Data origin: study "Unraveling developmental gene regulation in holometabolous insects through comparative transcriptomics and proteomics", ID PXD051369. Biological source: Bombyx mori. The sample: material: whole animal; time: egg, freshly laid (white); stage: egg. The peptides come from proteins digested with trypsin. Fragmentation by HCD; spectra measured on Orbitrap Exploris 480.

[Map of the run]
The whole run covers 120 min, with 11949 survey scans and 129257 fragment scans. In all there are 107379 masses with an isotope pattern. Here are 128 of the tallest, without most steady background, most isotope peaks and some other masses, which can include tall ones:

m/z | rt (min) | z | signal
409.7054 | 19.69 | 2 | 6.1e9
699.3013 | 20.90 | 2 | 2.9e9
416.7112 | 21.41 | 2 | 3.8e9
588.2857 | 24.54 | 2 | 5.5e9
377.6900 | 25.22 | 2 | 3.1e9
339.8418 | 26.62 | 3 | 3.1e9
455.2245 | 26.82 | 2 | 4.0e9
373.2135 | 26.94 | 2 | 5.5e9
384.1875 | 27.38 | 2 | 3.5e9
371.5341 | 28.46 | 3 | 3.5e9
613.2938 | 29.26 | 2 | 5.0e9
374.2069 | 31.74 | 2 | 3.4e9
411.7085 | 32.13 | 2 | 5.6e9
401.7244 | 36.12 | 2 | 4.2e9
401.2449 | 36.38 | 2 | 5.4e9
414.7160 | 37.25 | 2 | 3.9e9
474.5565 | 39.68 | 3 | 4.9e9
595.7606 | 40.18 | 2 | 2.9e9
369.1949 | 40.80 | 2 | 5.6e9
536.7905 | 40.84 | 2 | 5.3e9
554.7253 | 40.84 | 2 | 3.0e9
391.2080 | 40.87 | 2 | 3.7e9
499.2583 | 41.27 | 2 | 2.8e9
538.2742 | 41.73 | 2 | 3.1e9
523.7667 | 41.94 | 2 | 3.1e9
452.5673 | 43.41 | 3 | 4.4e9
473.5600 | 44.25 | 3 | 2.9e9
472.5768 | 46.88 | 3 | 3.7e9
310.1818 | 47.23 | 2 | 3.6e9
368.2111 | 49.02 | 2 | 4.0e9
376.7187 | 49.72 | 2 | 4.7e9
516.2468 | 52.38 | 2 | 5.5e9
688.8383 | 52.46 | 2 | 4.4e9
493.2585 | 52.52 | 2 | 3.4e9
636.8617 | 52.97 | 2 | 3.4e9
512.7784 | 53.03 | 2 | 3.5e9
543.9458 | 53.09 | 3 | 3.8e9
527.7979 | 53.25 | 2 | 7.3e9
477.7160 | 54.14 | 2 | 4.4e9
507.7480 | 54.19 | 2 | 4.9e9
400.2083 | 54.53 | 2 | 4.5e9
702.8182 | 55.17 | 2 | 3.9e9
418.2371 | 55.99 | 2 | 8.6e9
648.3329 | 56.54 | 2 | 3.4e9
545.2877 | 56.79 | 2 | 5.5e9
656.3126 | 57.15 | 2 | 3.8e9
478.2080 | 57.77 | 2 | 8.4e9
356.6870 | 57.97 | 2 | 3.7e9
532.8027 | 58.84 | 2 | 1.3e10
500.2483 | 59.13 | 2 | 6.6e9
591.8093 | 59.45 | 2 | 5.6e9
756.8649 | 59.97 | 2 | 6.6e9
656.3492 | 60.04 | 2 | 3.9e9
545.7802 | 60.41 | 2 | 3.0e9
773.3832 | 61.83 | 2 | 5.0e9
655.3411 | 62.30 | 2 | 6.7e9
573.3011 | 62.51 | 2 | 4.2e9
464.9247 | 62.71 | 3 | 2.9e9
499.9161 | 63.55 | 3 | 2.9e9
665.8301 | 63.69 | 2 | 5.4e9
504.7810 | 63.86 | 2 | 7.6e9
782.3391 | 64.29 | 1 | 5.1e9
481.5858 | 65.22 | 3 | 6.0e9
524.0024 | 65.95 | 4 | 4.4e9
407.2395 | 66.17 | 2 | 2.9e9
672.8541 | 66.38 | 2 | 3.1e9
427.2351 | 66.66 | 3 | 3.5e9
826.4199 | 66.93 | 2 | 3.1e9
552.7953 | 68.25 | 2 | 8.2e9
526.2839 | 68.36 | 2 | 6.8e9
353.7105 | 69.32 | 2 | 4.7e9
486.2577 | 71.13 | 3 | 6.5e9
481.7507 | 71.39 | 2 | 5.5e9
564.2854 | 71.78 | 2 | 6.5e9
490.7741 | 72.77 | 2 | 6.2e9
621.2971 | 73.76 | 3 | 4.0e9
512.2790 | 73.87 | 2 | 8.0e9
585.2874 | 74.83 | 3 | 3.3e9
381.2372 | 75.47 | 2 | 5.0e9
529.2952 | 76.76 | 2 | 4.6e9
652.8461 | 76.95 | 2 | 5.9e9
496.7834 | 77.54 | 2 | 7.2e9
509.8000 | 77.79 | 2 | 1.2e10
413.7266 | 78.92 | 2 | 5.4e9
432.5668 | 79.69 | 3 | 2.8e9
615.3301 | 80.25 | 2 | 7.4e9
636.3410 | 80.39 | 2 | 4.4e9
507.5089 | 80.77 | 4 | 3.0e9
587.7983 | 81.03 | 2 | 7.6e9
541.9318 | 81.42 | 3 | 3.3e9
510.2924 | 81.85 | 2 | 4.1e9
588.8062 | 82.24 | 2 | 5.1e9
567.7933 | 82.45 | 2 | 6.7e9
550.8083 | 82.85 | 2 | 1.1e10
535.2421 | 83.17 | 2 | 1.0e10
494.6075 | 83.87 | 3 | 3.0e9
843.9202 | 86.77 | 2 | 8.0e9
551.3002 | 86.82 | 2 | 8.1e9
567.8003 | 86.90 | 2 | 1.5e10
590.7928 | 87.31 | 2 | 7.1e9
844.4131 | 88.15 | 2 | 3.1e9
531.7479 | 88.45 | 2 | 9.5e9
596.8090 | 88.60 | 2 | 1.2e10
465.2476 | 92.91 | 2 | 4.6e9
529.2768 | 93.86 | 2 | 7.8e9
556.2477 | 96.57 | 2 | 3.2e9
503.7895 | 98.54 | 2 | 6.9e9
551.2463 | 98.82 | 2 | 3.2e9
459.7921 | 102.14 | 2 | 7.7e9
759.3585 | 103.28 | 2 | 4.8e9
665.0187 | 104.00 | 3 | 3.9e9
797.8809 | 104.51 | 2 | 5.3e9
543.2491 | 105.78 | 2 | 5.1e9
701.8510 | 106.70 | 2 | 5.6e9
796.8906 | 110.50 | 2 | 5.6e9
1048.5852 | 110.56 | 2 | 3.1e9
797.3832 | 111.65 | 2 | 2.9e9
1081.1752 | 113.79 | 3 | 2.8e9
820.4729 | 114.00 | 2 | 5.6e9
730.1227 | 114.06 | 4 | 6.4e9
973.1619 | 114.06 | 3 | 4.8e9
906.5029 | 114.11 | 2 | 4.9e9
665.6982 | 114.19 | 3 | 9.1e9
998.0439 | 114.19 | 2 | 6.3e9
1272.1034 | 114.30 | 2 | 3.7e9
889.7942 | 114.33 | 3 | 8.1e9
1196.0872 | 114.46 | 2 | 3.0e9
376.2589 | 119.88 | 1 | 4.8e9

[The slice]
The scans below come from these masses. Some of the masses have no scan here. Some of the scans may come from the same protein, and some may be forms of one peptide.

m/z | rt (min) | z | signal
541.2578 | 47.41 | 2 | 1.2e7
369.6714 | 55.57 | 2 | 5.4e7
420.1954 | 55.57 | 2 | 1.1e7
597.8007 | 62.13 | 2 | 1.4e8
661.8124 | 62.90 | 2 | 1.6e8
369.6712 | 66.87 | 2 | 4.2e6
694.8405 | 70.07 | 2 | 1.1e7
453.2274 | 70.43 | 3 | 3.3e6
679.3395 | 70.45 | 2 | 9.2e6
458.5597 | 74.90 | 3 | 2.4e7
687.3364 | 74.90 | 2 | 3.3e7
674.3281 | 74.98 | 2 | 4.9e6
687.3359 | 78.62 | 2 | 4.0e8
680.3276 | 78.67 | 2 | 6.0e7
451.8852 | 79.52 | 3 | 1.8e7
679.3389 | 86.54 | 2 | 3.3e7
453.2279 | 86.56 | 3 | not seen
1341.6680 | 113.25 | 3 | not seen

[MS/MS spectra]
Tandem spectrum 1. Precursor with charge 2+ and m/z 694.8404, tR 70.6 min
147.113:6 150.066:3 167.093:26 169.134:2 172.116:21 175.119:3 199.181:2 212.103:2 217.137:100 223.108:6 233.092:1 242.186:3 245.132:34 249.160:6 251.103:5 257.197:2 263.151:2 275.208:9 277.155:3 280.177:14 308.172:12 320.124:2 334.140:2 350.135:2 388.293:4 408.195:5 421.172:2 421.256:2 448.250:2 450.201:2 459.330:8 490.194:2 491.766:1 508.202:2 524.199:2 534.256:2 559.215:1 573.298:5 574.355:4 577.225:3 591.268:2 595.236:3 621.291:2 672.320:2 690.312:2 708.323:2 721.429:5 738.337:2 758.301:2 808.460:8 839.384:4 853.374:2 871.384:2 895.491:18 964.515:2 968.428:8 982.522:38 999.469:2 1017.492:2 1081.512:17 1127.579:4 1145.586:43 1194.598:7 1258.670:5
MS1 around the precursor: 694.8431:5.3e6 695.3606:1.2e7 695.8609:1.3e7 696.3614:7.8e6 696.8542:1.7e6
Annotation: y1 +R 175.119, y6 591.268, y7 +F 738.337, y8 +T 839.384, y9 +E 968.428, y10 +I 1081.512, y11 +L 1194.598, b2 +H[Carbamidomethyl]L 308.172, b3 +I 421.256, a1 167.093, a2 280.177
Match: H[Carbamidomethyl]LIETFGGAAC[Carbamidomethyl]R
Estimated probability: 40%
Other possibilities: [Carbamidomethyl]-HLIETFGGAAC[Carbamidomethyl]R 35%
The doubt is over which residue is modified.

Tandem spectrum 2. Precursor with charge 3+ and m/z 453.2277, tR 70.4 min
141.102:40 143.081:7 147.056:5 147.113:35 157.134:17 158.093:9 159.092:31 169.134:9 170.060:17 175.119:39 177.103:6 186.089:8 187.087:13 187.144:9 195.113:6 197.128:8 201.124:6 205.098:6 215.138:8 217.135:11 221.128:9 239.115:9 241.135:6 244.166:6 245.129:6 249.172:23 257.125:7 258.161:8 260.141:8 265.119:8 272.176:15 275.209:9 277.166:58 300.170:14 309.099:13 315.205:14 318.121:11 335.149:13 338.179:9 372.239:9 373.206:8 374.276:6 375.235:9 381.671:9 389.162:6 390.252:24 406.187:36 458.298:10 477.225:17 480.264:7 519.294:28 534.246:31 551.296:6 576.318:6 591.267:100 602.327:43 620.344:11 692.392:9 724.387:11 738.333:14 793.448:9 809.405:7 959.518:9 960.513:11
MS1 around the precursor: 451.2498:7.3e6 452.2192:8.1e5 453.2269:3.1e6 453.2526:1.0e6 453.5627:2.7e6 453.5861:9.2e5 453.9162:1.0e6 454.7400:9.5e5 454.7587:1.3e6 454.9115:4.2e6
Annotation: y1 +R 175.119, y2 +C[Carbamidomethyl] 335.149, y3 +A 406.187, y4 +A 477.225, y4 2+ 239.115, y5 +G 534.246, y6 +G 591.267, y7 +F 738.333, b2 +[Delta:H(2)C(2)]-HL 277.166, b3 +I 390.252, b4 +E 519.294, b5 +T 620.344, y1-NH3 158.093, y2-NH3 318.121, y3-NH3 389.162, b3-H2O 372.239, b5-H2O 602.327, a2 249.172, AA internal 143.081, FG-CO internal 177.103, GGA internal 186.089, FG internal 205.098, GGAA internal 257.125
Match: [Delta:H(2)C(2)]-HLIETFGGAAC[Carbamidomethyl]R
Estimated probability: 85%

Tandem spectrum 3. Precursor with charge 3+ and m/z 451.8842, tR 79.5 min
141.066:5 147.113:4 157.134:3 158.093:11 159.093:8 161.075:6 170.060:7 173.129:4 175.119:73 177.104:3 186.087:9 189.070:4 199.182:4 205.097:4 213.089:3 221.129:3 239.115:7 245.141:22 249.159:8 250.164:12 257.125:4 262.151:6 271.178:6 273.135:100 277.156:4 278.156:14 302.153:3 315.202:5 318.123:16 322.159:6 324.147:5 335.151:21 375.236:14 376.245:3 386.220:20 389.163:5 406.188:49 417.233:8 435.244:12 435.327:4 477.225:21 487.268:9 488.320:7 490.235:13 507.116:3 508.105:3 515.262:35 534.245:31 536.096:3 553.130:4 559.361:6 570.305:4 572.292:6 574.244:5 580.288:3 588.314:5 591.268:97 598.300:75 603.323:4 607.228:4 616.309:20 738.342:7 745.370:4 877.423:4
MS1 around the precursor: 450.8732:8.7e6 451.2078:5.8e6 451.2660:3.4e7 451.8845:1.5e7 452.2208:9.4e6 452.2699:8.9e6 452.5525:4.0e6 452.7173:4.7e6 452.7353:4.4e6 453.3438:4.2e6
Annotation: no ion series assigned
Match: no confident match

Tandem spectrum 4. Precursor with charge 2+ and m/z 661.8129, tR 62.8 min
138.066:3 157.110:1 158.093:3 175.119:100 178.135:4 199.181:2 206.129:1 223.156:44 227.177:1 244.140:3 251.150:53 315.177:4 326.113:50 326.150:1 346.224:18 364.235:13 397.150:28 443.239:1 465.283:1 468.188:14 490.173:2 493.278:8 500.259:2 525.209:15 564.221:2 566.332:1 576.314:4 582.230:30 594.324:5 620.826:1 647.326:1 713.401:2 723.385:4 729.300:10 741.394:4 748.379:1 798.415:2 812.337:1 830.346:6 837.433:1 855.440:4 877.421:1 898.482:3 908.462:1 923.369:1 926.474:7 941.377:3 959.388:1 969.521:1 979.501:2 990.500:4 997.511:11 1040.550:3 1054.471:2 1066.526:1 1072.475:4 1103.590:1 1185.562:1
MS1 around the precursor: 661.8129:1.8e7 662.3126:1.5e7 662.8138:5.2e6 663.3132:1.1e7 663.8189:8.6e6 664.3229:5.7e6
Annotation: y1 +R 175.119, y2 +C[Trioxidation] 326.113, y3 +A 397.150, y4 +A 468.188, y5 +G 525.209, y6 +G 582.230, y7 +F 729.300, y8 +T 830.346, y9 +E 959.388, y10 +I 1072.475, y11 +L 1185.562, b2 +HL 251.150, b3 +I 364.235, b4 +E 493.278, b5 +T 594.324, b6 +F 741.394, b7 +G 798.415, b8 +G 855.440, b9 +A 926.474, b10 +A 997.511, y1-H2O 157.110, y1-NH3 158.093, y8-H2O 812.337, y9-H2O 941.377, y10-H2O 1054.471, b3-H2O 346.224, b5-H2O 576.314, b6-H2O 723.385, b8-H2O 837.433, b9-H2O 908.462, b10-H2O 979.501, a2 223.156, a4 465.283, a5 566.332, a6 713.401, a9 898.482, a10 969.521, LI-CO internal 199.181, LI internal 227.177
Match: HLIETFGGAAC[Trioxidation]R
Estimated probability: 90%

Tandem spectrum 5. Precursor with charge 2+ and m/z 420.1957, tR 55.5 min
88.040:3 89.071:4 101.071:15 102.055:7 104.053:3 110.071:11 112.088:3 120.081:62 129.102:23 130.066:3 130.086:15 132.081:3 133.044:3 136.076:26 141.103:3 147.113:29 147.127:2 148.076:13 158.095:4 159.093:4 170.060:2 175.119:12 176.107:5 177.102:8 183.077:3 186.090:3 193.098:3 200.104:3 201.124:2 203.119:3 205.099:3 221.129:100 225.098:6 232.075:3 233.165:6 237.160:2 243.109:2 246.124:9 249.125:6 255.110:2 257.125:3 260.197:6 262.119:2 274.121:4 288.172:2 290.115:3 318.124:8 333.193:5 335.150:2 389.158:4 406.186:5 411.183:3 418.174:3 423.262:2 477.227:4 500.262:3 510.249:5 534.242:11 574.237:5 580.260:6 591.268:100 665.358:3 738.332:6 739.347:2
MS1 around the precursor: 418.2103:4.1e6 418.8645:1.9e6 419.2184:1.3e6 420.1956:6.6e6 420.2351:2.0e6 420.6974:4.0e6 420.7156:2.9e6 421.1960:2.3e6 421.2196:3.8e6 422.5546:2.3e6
Relative to scan 2, the neutral mass is about 518.28 Da lighter. The peaks in common include scan 2's y1, y2, y3, y4, y5, y6 and y7.
Annotation: y1 +R 175.119, y2 +C[Carbamidomethyl] 335.150, y3 +A 406.186, y4 +A 477.227, y5 +G 534.242, y6 +G 591.268, y7 +F 738.332, b2 +TF 249.125, y1-NH3 158.095, y2-NH3 318.124, y3-NH3 389.158, y6-NH3 574.237, a2 221.129, precursor-H2O 2+ 411.183, FG-CO internal 177.102, GAA internal 200.104, FG internal 205.099, AC[Carbamidomethyl] internal 232.075, GGAA internal 257.125, FGG internal 262.119, R-NH3 immonium 112.088, F immonium 120.081, C(cam) immonium 133.044
Match: TFGGAAC[Carbamidomethyl]R
Estimated probability: 99%

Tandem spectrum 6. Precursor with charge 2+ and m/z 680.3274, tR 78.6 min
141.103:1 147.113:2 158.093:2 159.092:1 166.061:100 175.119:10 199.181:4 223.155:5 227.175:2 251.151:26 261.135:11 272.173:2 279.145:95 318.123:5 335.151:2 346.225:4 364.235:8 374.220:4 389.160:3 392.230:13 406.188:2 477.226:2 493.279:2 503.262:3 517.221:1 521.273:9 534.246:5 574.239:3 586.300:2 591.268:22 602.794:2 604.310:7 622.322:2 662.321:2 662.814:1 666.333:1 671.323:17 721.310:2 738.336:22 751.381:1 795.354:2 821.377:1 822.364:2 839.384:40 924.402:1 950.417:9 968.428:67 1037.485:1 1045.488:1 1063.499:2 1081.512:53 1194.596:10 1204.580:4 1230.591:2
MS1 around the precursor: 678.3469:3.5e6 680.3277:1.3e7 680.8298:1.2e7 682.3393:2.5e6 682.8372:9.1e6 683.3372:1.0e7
Against scan 2, the neutral mass is about 1.98 Da heavier. The peaks in common include scan 2's y1, y2, y3, y4, y5, y6 and y7. Shifted by that mass: that scan's b2 to 279.145, b3 to 392.230, b4 to 521.273, b5 to 622.322.
Annotation: y1 +R 175.119, y2 +C[Carbamidomethyl] 335.151, y3 +A 406.188, y4 +A 477.226, y5 +G 534.246, y6 +G 591.268, y7 +F 738.336, y8 +T 839.384, y9 +E 968.428, y10 +I 1081.512, y11 +L 1194.596, b1 +[Formyl]-H 166.061, b2 +L 279.145, b3 +I 392.230, b4 +E 521.273, b5 +T 622.322, y1-NH3 158.093, y2-NH3 318.123, y3-NH3 389.160, y5-NH3 517.221, y6-NH3 574.239, y7-NH3 721.310, y8-H2O 821.377, y8-NH3 822.364, y9-H2O 950.417, y10-H2O 1063.499, b2-H2O 261.135, b3-H2O 374.220, b4-H2O 503.262, b5-H2O 604.310, b6-H2O 751.381, a2 251.151, a3 364.235, a4 493.279, precursor-H2O 2+ 671.323, LI-CO internal 199.181, LI internal 227.175
Match: [Formyl]-HLIETFGGAAC[Carbamidomethyl]R
Estimated probability: 90%

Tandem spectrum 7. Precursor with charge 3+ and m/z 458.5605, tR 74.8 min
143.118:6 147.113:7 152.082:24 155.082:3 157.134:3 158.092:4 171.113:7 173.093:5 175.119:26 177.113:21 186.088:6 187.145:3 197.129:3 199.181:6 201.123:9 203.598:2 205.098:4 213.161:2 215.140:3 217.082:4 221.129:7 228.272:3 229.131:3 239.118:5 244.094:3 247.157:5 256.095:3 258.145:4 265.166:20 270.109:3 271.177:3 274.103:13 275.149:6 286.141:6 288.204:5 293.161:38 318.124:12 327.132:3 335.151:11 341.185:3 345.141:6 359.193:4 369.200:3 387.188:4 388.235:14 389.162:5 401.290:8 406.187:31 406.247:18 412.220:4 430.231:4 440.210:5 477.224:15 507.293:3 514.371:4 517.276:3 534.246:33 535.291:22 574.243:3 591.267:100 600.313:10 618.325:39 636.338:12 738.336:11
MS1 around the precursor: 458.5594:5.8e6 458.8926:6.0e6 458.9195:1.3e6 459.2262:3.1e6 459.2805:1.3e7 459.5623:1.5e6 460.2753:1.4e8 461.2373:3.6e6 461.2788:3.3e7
Relative to scan 6, this peptide measures about 14.02 Da heavier. Shared peaks include that scan's y1, y2, y3, y4, y5, y6 and y7. Shifted by that mass: that scan's b2 to 293.161, b3 to 406.247, b4 to 535.291, b5 to 636.338.
Annotation: y1 +R 175.119, y2 +C[Carbamidomethyl] 335.151, y3 +A 406.187, y3 2+ 203.598, y4 +A 477.224, y4 2+ 239.118, y5 +G 534.246, y6 +G 591.267, y7 +F 738.336, b2 +[Acetyl]-HL 293.161, b3 +I 406.247, b4 +E 535.291, b5 +T 636.338, y1-NH3 158.092, y2-NH3 318.124, y3-NH3 389.162, y6-NH3 574.243, b2-H2O 275.149, b3-H2O 388.235, b4-H2O 517.276, b5-H2O 618.325, a1 152.082, a2 265.166, a4 507.293, GGA internal 186.088, FG internal 205.098
Match: [Acetyl]-HLIETFGGAAC[Carbamidomethyl]R
Estimated probability: 85%

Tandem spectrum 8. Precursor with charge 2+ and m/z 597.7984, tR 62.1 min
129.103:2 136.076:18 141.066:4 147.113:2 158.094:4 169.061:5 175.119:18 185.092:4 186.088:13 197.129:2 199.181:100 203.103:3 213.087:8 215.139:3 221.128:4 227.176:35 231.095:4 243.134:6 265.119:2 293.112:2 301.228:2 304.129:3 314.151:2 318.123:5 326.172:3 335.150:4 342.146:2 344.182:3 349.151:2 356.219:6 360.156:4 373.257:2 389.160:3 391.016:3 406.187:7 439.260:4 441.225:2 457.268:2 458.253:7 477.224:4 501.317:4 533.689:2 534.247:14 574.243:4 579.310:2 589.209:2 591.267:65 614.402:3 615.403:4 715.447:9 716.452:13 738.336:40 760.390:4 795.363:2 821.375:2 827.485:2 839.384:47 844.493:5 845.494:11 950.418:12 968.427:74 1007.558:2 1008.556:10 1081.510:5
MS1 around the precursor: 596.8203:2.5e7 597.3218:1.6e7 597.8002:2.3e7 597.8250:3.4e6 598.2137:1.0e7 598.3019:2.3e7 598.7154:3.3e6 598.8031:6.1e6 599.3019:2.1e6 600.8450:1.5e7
Against scan 5, the neutral mass is about 355.21 Da heavier. Shared peaks include that scan's y1, y2, y3, y4, y5, y6 and y7.
Annotation: y1 +R 175.119, y2 +C[Carbamidomethyl] 335.150, y3 +A 406.187, y4 +A 477.224, y5 +G 534.247, y6 +G 591.267, y7 +F 738.336, y8 +T 839.384, y9 +E 968.427, y10 +I 1081.510, b2 +LI 227.176, b3 +E 356.219, b4 +T 457.268, y1-NH3 158.094, y2-NH3 318.123, y3-NH3 389.160, y6-NH3 574.243, y8-H2O 821.375, y9-H2O 950.418, b4-H2O 439.260, a2 199.181, GGA internal 186.088, IE-CO internal 215.139, IE internal 243.134, IET-H2O internal 326.172, IET internal 344.182
Match: LIETFGGAAC[Carbamidomethyl]R
Estimated probability: 99%

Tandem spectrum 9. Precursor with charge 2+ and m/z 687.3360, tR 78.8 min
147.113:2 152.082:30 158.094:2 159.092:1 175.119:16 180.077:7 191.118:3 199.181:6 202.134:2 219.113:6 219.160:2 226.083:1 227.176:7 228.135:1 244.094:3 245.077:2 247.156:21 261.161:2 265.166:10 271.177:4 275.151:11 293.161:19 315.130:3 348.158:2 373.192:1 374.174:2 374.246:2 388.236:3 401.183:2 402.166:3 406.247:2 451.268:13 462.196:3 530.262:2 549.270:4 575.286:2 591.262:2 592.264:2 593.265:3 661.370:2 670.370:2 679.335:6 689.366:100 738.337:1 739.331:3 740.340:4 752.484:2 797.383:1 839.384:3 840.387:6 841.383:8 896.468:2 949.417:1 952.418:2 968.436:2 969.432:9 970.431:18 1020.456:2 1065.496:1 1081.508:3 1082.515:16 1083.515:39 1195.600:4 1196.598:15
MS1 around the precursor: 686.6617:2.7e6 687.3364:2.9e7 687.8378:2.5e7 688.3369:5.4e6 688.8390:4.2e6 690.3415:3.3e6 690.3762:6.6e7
Same neutral mass as scan 7, in a different charge state, but 4 min later. The peaks in common include scan 7's b2, b3, y1, y6 and y7.
Annotation: y1 +R 175.119, y6 591.262, y7 +F 738.337, y8 +T 839.384, y10 +IE 1081.508, b1 +[Acetyl]-H 180.077, b2 +L 293.161, b3 +I 406.247, y1-NH3 158.094, b2-H2O 275.151, b3-H2O 388.236, a1 152.082, a2 265.166
Match: [Acetyl]-HLIETFGGAAC[Carbamidomethyl]R
Estimated probability: 85%

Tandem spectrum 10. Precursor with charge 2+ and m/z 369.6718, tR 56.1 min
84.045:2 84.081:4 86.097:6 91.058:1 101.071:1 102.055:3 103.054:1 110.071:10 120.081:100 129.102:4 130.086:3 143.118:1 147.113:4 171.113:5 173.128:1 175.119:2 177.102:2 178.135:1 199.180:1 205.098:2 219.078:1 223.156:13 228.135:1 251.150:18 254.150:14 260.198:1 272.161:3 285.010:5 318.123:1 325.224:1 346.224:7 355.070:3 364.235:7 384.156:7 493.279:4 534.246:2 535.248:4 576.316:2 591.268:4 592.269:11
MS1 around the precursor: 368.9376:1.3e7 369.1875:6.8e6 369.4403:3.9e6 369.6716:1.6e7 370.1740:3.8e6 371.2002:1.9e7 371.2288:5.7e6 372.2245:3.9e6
Annotation: no ion series assigned
Match: no peptide assigned

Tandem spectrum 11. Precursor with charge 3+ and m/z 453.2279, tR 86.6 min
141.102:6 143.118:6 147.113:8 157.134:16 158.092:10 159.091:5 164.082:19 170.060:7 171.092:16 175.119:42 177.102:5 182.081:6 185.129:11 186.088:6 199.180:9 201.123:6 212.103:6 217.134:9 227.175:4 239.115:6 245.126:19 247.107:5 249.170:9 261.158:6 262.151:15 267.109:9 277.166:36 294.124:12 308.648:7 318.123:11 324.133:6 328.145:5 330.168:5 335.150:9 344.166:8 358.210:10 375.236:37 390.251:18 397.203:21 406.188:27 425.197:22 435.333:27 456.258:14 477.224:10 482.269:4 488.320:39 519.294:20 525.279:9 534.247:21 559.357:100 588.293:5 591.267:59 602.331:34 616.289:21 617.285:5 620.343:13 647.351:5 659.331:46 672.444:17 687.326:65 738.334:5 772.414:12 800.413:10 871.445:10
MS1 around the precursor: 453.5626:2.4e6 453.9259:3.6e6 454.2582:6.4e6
Same precursor as scan 2, but 16 min later. Shared peaks include scan 2's y1, y2, y3, y4, y4 2+, y5, y6 and y7.
Annotation: y1 +R 175.119, y2 +C[Carbamidomethyl] 335.150, y3 +A 406.188, y4 +A 477.224, y4 2+ 239.115, y5 +G 534.247, y6 +G 591.267, y7 +F 738.334, b1 +[Delta:H(2)C(2)]-H 164.082, b2 +L 277.166, b3 +I 390.251, b4 +E 519.294, b5 +T 620.343, y1-NH3 158.092, y2-NH3 318.123, b5-H2O 602.331, a2 249.170, GGA internal 186.088
Match: [Delta:H(2)C(2)]-HLIETFGGAAC[Carbamidomethyl]R
Estimated probability: 90%

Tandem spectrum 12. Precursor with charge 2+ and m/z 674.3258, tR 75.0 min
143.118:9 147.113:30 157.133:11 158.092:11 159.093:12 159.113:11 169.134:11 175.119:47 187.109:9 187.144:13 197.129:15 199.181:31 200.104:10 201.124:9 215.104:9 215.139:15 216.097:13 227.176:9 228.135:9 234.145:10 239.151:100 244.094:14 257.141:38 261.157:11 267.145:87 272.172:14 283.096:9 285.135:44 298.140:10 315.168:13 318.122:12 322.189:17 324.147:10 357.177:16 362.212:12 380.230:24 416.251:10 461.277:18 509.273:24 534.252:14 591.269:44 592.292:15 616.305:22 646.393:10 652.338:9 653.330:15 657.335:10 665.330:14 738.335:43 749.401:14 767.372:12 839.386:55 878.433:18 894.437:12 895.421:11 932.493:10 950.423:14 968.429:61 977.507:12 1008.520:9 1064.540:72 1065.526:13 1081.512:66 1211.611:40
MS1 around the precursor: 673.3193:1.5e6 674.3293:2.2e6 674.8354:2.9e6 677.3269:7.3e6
Compared with scan 2, the neutral mass is about 10.02 Da lighter. The peaks in common include scan 2's y1, y5, y6 and y7. Moved by the same mass: scan 2's b2 to 267.145, b3 to 380.230, b4 to 509.273.
Annotation: y1 +R 175.119, y5 534.252, y6 +G 591.269, y7 +F 738.335, y8 +T 839.386, y9 +E 968.429, y10 +I 1081.512, b2 +H[Oxidation]L 267.145, b3 +I 380.230, b4 +E 509.273, y1-NH3 158.092, y2-NH3 318.122, y9-H2O 950.423, a2 239.151, precursor-H2O 2+ 665.330, LI-CO internal 199.181, GAA internal 200.104, LI internal 227.176
Match: H[Oxidation]LIETFGGAAC[Carbamidomethyl]R
Estimated probability: 65%

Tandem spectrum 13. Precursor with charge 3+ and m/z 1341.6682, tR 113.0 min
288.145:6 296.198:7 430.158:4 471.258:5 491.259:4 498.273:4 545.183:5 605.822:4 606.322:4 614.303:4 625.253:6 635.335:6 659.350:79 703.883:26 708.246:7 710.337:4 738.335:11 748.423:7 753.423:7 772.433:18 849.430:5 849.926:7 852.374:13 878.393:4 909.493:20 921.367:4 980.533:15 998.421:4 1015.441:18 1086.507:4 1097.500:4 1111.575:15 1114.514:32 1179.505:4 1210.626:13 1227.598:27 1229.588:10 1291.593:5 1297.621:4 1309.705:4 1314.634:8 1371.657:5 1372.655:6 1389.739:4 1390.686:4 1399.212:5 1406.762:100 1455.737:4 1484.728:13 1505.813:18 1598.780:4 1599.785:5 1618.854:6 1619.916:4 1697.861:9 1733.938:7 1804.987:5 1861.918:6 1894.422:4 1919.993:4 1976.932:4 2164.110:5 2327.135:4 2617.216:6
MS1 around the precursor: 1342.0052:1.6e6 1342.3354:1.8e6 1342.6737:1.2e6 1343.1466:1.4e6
Annotation: y5 491.259, y7 +PA 659.350, y8 +L 772.433, y9 +H 909.493, y10 +A 980.533, y11 +M 1111.575, y12 +V 1210.626, y12 2+ 605.822, y13 +V 1309.705, y14 +P 1406.762, y14 2+ 703.883, y15 +V 1505.813, y15 2+ 753.423, y17 +DI 1733.938, y18 +A 1804.987, y19 +D 1919.993, b5 625.253, b6 +L 738.335, b7 +N 852.374, b8 +Y 1015.441, b9 +V 1114.514, b10 +I 1227.598, b10 2+ 614.303, b11 +S 1314.634, b12 +G 1371.657, b13 +I 1484.728, b14 +N 1598.780, b15 +V 1697.861, b15 2+ 849.430, b23 2617.216, y14-NH3 1389.739, b8-NH3 998.421, b9-NH3 1097.500, b11-NH3 1297.621, VPV internal 296.198, N[Deamidated]QDA internal 430.158, PVVMA internal 498.273, PVVMAH internal 635.335, y12 2+ isotope 606.322, b15 2+ isotope 849.926, b12 isotope 1372.655, b14 isotope 1599.785
Match: HVC[Carbamidomethyl]NNLNYVISGINVYN[Deamidated]QDADIVPVVMAHLPAGTSAR
Estimated probability: 70%
Other possibilities: HVC[Carbamidomethyl]NNLNYVISGINVYNQ[Deamidated]DADIVPVVMAHLPAGTSAR 15%; HVC[Carbamidomethyl]NNLNYVISGINVYNQDADIVPVVMAHLPAGTSAR via the M+1 peak 10%

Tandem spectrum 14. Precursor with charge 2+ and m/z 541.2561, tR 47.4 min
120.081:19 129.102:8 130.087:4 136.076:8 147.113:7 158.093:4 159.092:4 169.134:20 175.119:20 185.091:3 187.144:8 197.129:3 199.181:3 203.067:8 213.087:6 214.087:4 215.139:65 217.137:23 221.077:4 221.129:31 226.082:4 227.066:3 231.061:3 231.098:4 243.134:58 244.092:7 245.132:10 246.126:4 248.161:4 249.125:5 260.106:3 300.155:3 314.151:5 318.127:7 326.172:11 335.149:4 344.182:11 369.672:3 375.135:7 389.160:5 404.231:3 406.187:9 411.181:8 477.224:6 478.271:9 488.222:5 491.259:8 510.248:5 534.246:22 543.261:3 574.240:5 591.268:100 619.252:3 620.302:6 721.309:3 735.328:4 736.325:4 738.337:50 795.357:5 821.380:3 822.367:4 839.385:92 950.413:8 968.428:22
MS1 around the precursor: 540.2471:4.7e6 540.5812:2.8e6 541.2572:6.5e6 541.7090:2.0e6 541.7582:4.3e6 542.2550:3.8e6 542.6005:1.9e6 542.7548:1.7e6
Relative to scan 8, the neutral mass is about 113.08 Da lighter. The peaks in common include that scan's y2, y3, y4, y5, y6, y7, y8 and y9. Moved by the same mass: that scan's b3 to 243.134 (b2 here), b4 to 344.182 (b3 here).
Annotation: y1 +R 175.119, y2 +C[Carbamidomethyl] 335.149, y3 +A 406.187, y4 +A 477.224, y5 +G 534.246, y6 +G 591.268, y7 +F 738.337, y7 2+ 369.672, y8 +T 839.385, y9 +E 968.428, b2 +IE 243.134, b3 +T 344.182, y1-NH3 158.093, y2-NH3 318.127, y3-NH3 389.160, y6-NH3 574.240, y7-NH3 721.309, y8-H2O 821.380, y9-H2O 950.413, b3-H2O 326.172, a2 215.139, ET-H2O internal 213.087, TF-CO internal 221.129, ET internal 231.098, TF internal 249.125, F immonium 120.081
Match: IETFGGAAC[Carbamidomethyl]R
Estimated probability: 99%

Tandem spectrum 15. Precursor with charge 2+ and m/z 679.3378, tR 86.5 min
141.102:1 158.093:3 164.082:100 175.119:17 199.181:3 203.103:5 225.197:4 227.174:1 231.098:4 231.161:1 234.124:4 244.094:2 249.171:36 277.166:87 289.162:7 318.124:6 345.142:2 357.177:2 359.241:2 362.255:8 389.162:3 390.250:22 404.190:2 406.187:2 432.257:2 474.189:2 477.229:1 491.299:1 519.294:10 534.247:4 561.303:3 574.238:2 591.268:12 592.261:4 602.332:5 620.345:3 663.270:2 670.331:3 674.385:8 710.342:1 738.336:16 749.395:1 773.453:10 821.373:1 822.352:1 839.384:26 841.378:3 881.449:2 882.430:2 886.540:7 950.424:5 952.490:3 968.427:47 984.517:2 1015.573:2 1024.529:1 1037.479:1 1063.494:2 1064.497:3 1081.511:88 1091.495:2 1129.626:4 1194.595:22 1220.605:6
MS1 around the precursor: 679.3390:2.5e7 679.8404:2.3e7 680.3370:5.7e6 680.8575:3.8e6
The same neutral mass as scan 2, at another charge, but 16 min later. Shared peaks include that scan's b4, b5, y1, y3, y4, y5, y6 and y7.
Annotation: y1 +R 175.119, y3 +AC[Carbamidomethyl] 406.187, y4 +A 477.229, y5 +G 534.247, y6 +G 591.268, y7 +F 738.336, y8 +T 839.384, y9 +E 968.427, y10 +I 1081.511, y11 +L 1194.595, b1 +[Delta:H(2)C(2)]-H 164.082, b2 +L 277.166, b3 +I 390.250, b4 +E 519.294, b5 +T 620.345, b8 +FGG 881.449, b9 +A 952.490, y1-NH3 158.093, y2-NH3 318.124, y3-NH3 389.162, y6-NH3 574.238, y8-H2O 821.373, y8-NH3 822.352, y9-H2O 950.424, y10-H2O 1063.494, b5-H2O 602.332, b6-H2O 749.395, a2 249.171, a3 362.255, a4 491.299, precursor-H2O 2+ 670.331, LI-CO internal 199.181, ET-CO internal 203.103, LI internal 227.174, ET internal 231.098, y10-H2O isotope 1064.497
Match: [Delta:H(2)C(2)]-HLIETFGGAAC[Carbamidomethyl]R
Estimated probability: 90%

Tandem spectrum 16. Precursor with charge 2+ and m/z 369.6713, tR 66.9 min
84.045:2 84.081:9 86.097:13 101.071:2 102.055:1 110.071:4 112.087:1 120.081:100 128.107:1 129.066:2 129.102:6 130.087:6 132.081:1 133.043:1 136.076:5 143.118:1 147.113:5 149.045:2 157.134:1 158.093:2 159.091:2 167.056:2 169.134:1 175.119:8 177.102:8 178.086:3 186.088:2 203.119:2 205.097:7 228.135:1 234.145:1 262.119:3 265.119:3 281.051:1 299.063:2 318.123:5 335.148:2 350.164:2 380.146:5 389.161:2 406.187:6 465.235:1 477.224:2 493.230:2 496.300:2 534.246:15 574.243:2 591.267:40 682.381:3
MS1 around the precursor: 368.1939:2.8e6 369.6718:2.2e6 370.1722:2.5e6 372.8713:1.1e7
Against scan 5, the neutral mass is about 101.05 Da lighter. The peaks in common include that scan's y1, y2, y3, y4, y5 and y6.
Annotation: y1 +R 175.119, y2 +C[Carbamidomethyl] 335.148, y3 +A 406.187, y4 +A 477.224, y5 +G 534.246, y6 +G 591.267, b2 +FG 205.097, b3 +G 262.119, y1-NH3 158.093, y2-NH3 318.123, y3-NH3 389.161, y6-NH3 574.243, a2 177.102, GA-CO internal 101.071, GA internal 129.066, GGA internal 186.088, R-NH3 immonium 112.087, F immonium 120.081, C(cam) immonium 133.043
Match: FGGAAC[Carbamidomethyl]R
Estimated probability: 99%

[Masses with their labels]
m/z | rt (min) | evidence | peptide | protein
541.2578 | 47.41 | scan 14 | IETFGGAAC[Carbamidomethyl]R | Egg-specific protein (Q17219)
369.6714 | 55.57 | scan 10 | unknown | -
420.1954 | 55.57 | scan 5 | TFGGAAC[Carbamidomethyl]R | Egg-specific protein (Q17219)
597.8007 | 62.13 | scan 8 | LIETFGGAAC[Carbamidomethyl]R | Egg-specific protein (Q17219)
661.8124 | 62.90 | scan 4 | HLIETFGGAAC[Trioxidation]R | Egg-specific protein (Q17219)
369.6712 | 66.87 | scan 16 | FGGAAC[Carbamidomethyl]R | Egg-specific protein (Q17219)
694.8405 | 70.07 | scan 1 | H[Carbamidomethyl]LIETFGGAAC[Carbamidomethyl]R (only a guess) | Egg-specific protein (Q17219), if the peptide is right
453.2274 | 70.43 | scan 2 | [Delta:H(2)C(2)]-HLIETFGGAAC[Carbamidomethyl]R | Egg-specific protein (Q17219)
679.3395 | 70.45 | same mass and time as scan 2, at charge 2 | [Delta:H(2)C(2)]-HLIETFGGAAC[Carbamidomethyl]R | Egg-specific protein (Q17219)
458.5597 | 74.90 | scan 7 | [Acetyl]-HLIETFGGAAC[Carbamidomethyl]R | Egg-specific protein (Q17219)
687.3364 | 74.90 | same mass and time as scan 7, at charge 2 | [Acetyl]-HLIETFGGAAC[Carbamidomethyl]R | Egg-specific protein (Q17219)
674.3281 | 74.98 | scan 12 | H[Oxidation]LIETFGGAAC[Carbamidomethyl]R (uncertain) | Egg-specific protein (Q17219), if the peptide is right
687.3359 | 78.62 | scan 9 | [Acetyl]-HLIETFGGAAC[Carbamidomethyl]R | Egg-specific protein (Q17219)
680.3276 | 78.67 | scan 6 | [Formyl]-HLIETFGGAAC[Carbamidomethyl]R | Egg-specific protein (Q17219)
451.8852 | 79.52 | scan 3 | unknown | -
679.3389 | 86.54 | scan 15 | [Delta:H(2)C(2)]-HLIETFGGAAC[Carbamidomethyl]R | Egg-specific protein (Q17219)
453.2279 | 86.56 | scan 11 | [Delta:H(2)C(2)]-HLIETFGGAAC[Carbamidomethyl]R | Egg-specific protein (Q17219)
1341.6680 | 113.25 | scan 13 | HVC[Carbamidomethyl]NNLNYVISGINVYN[Deamidated]QDADIVPVVMAHLPAGTSAR (modification uncertain) | Egg-specific protein (Q17219)

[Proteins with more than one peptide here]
- Scans 2, 4, 5, 6, 7, 8, 9, 11, 13, 14, 15 and 16: 6 peptides of Egg-specific protein (693022, Q17219). These scans cover residues 395-406 and 413-449 of its 559 residues. Scans 1 and 12 may belong here too.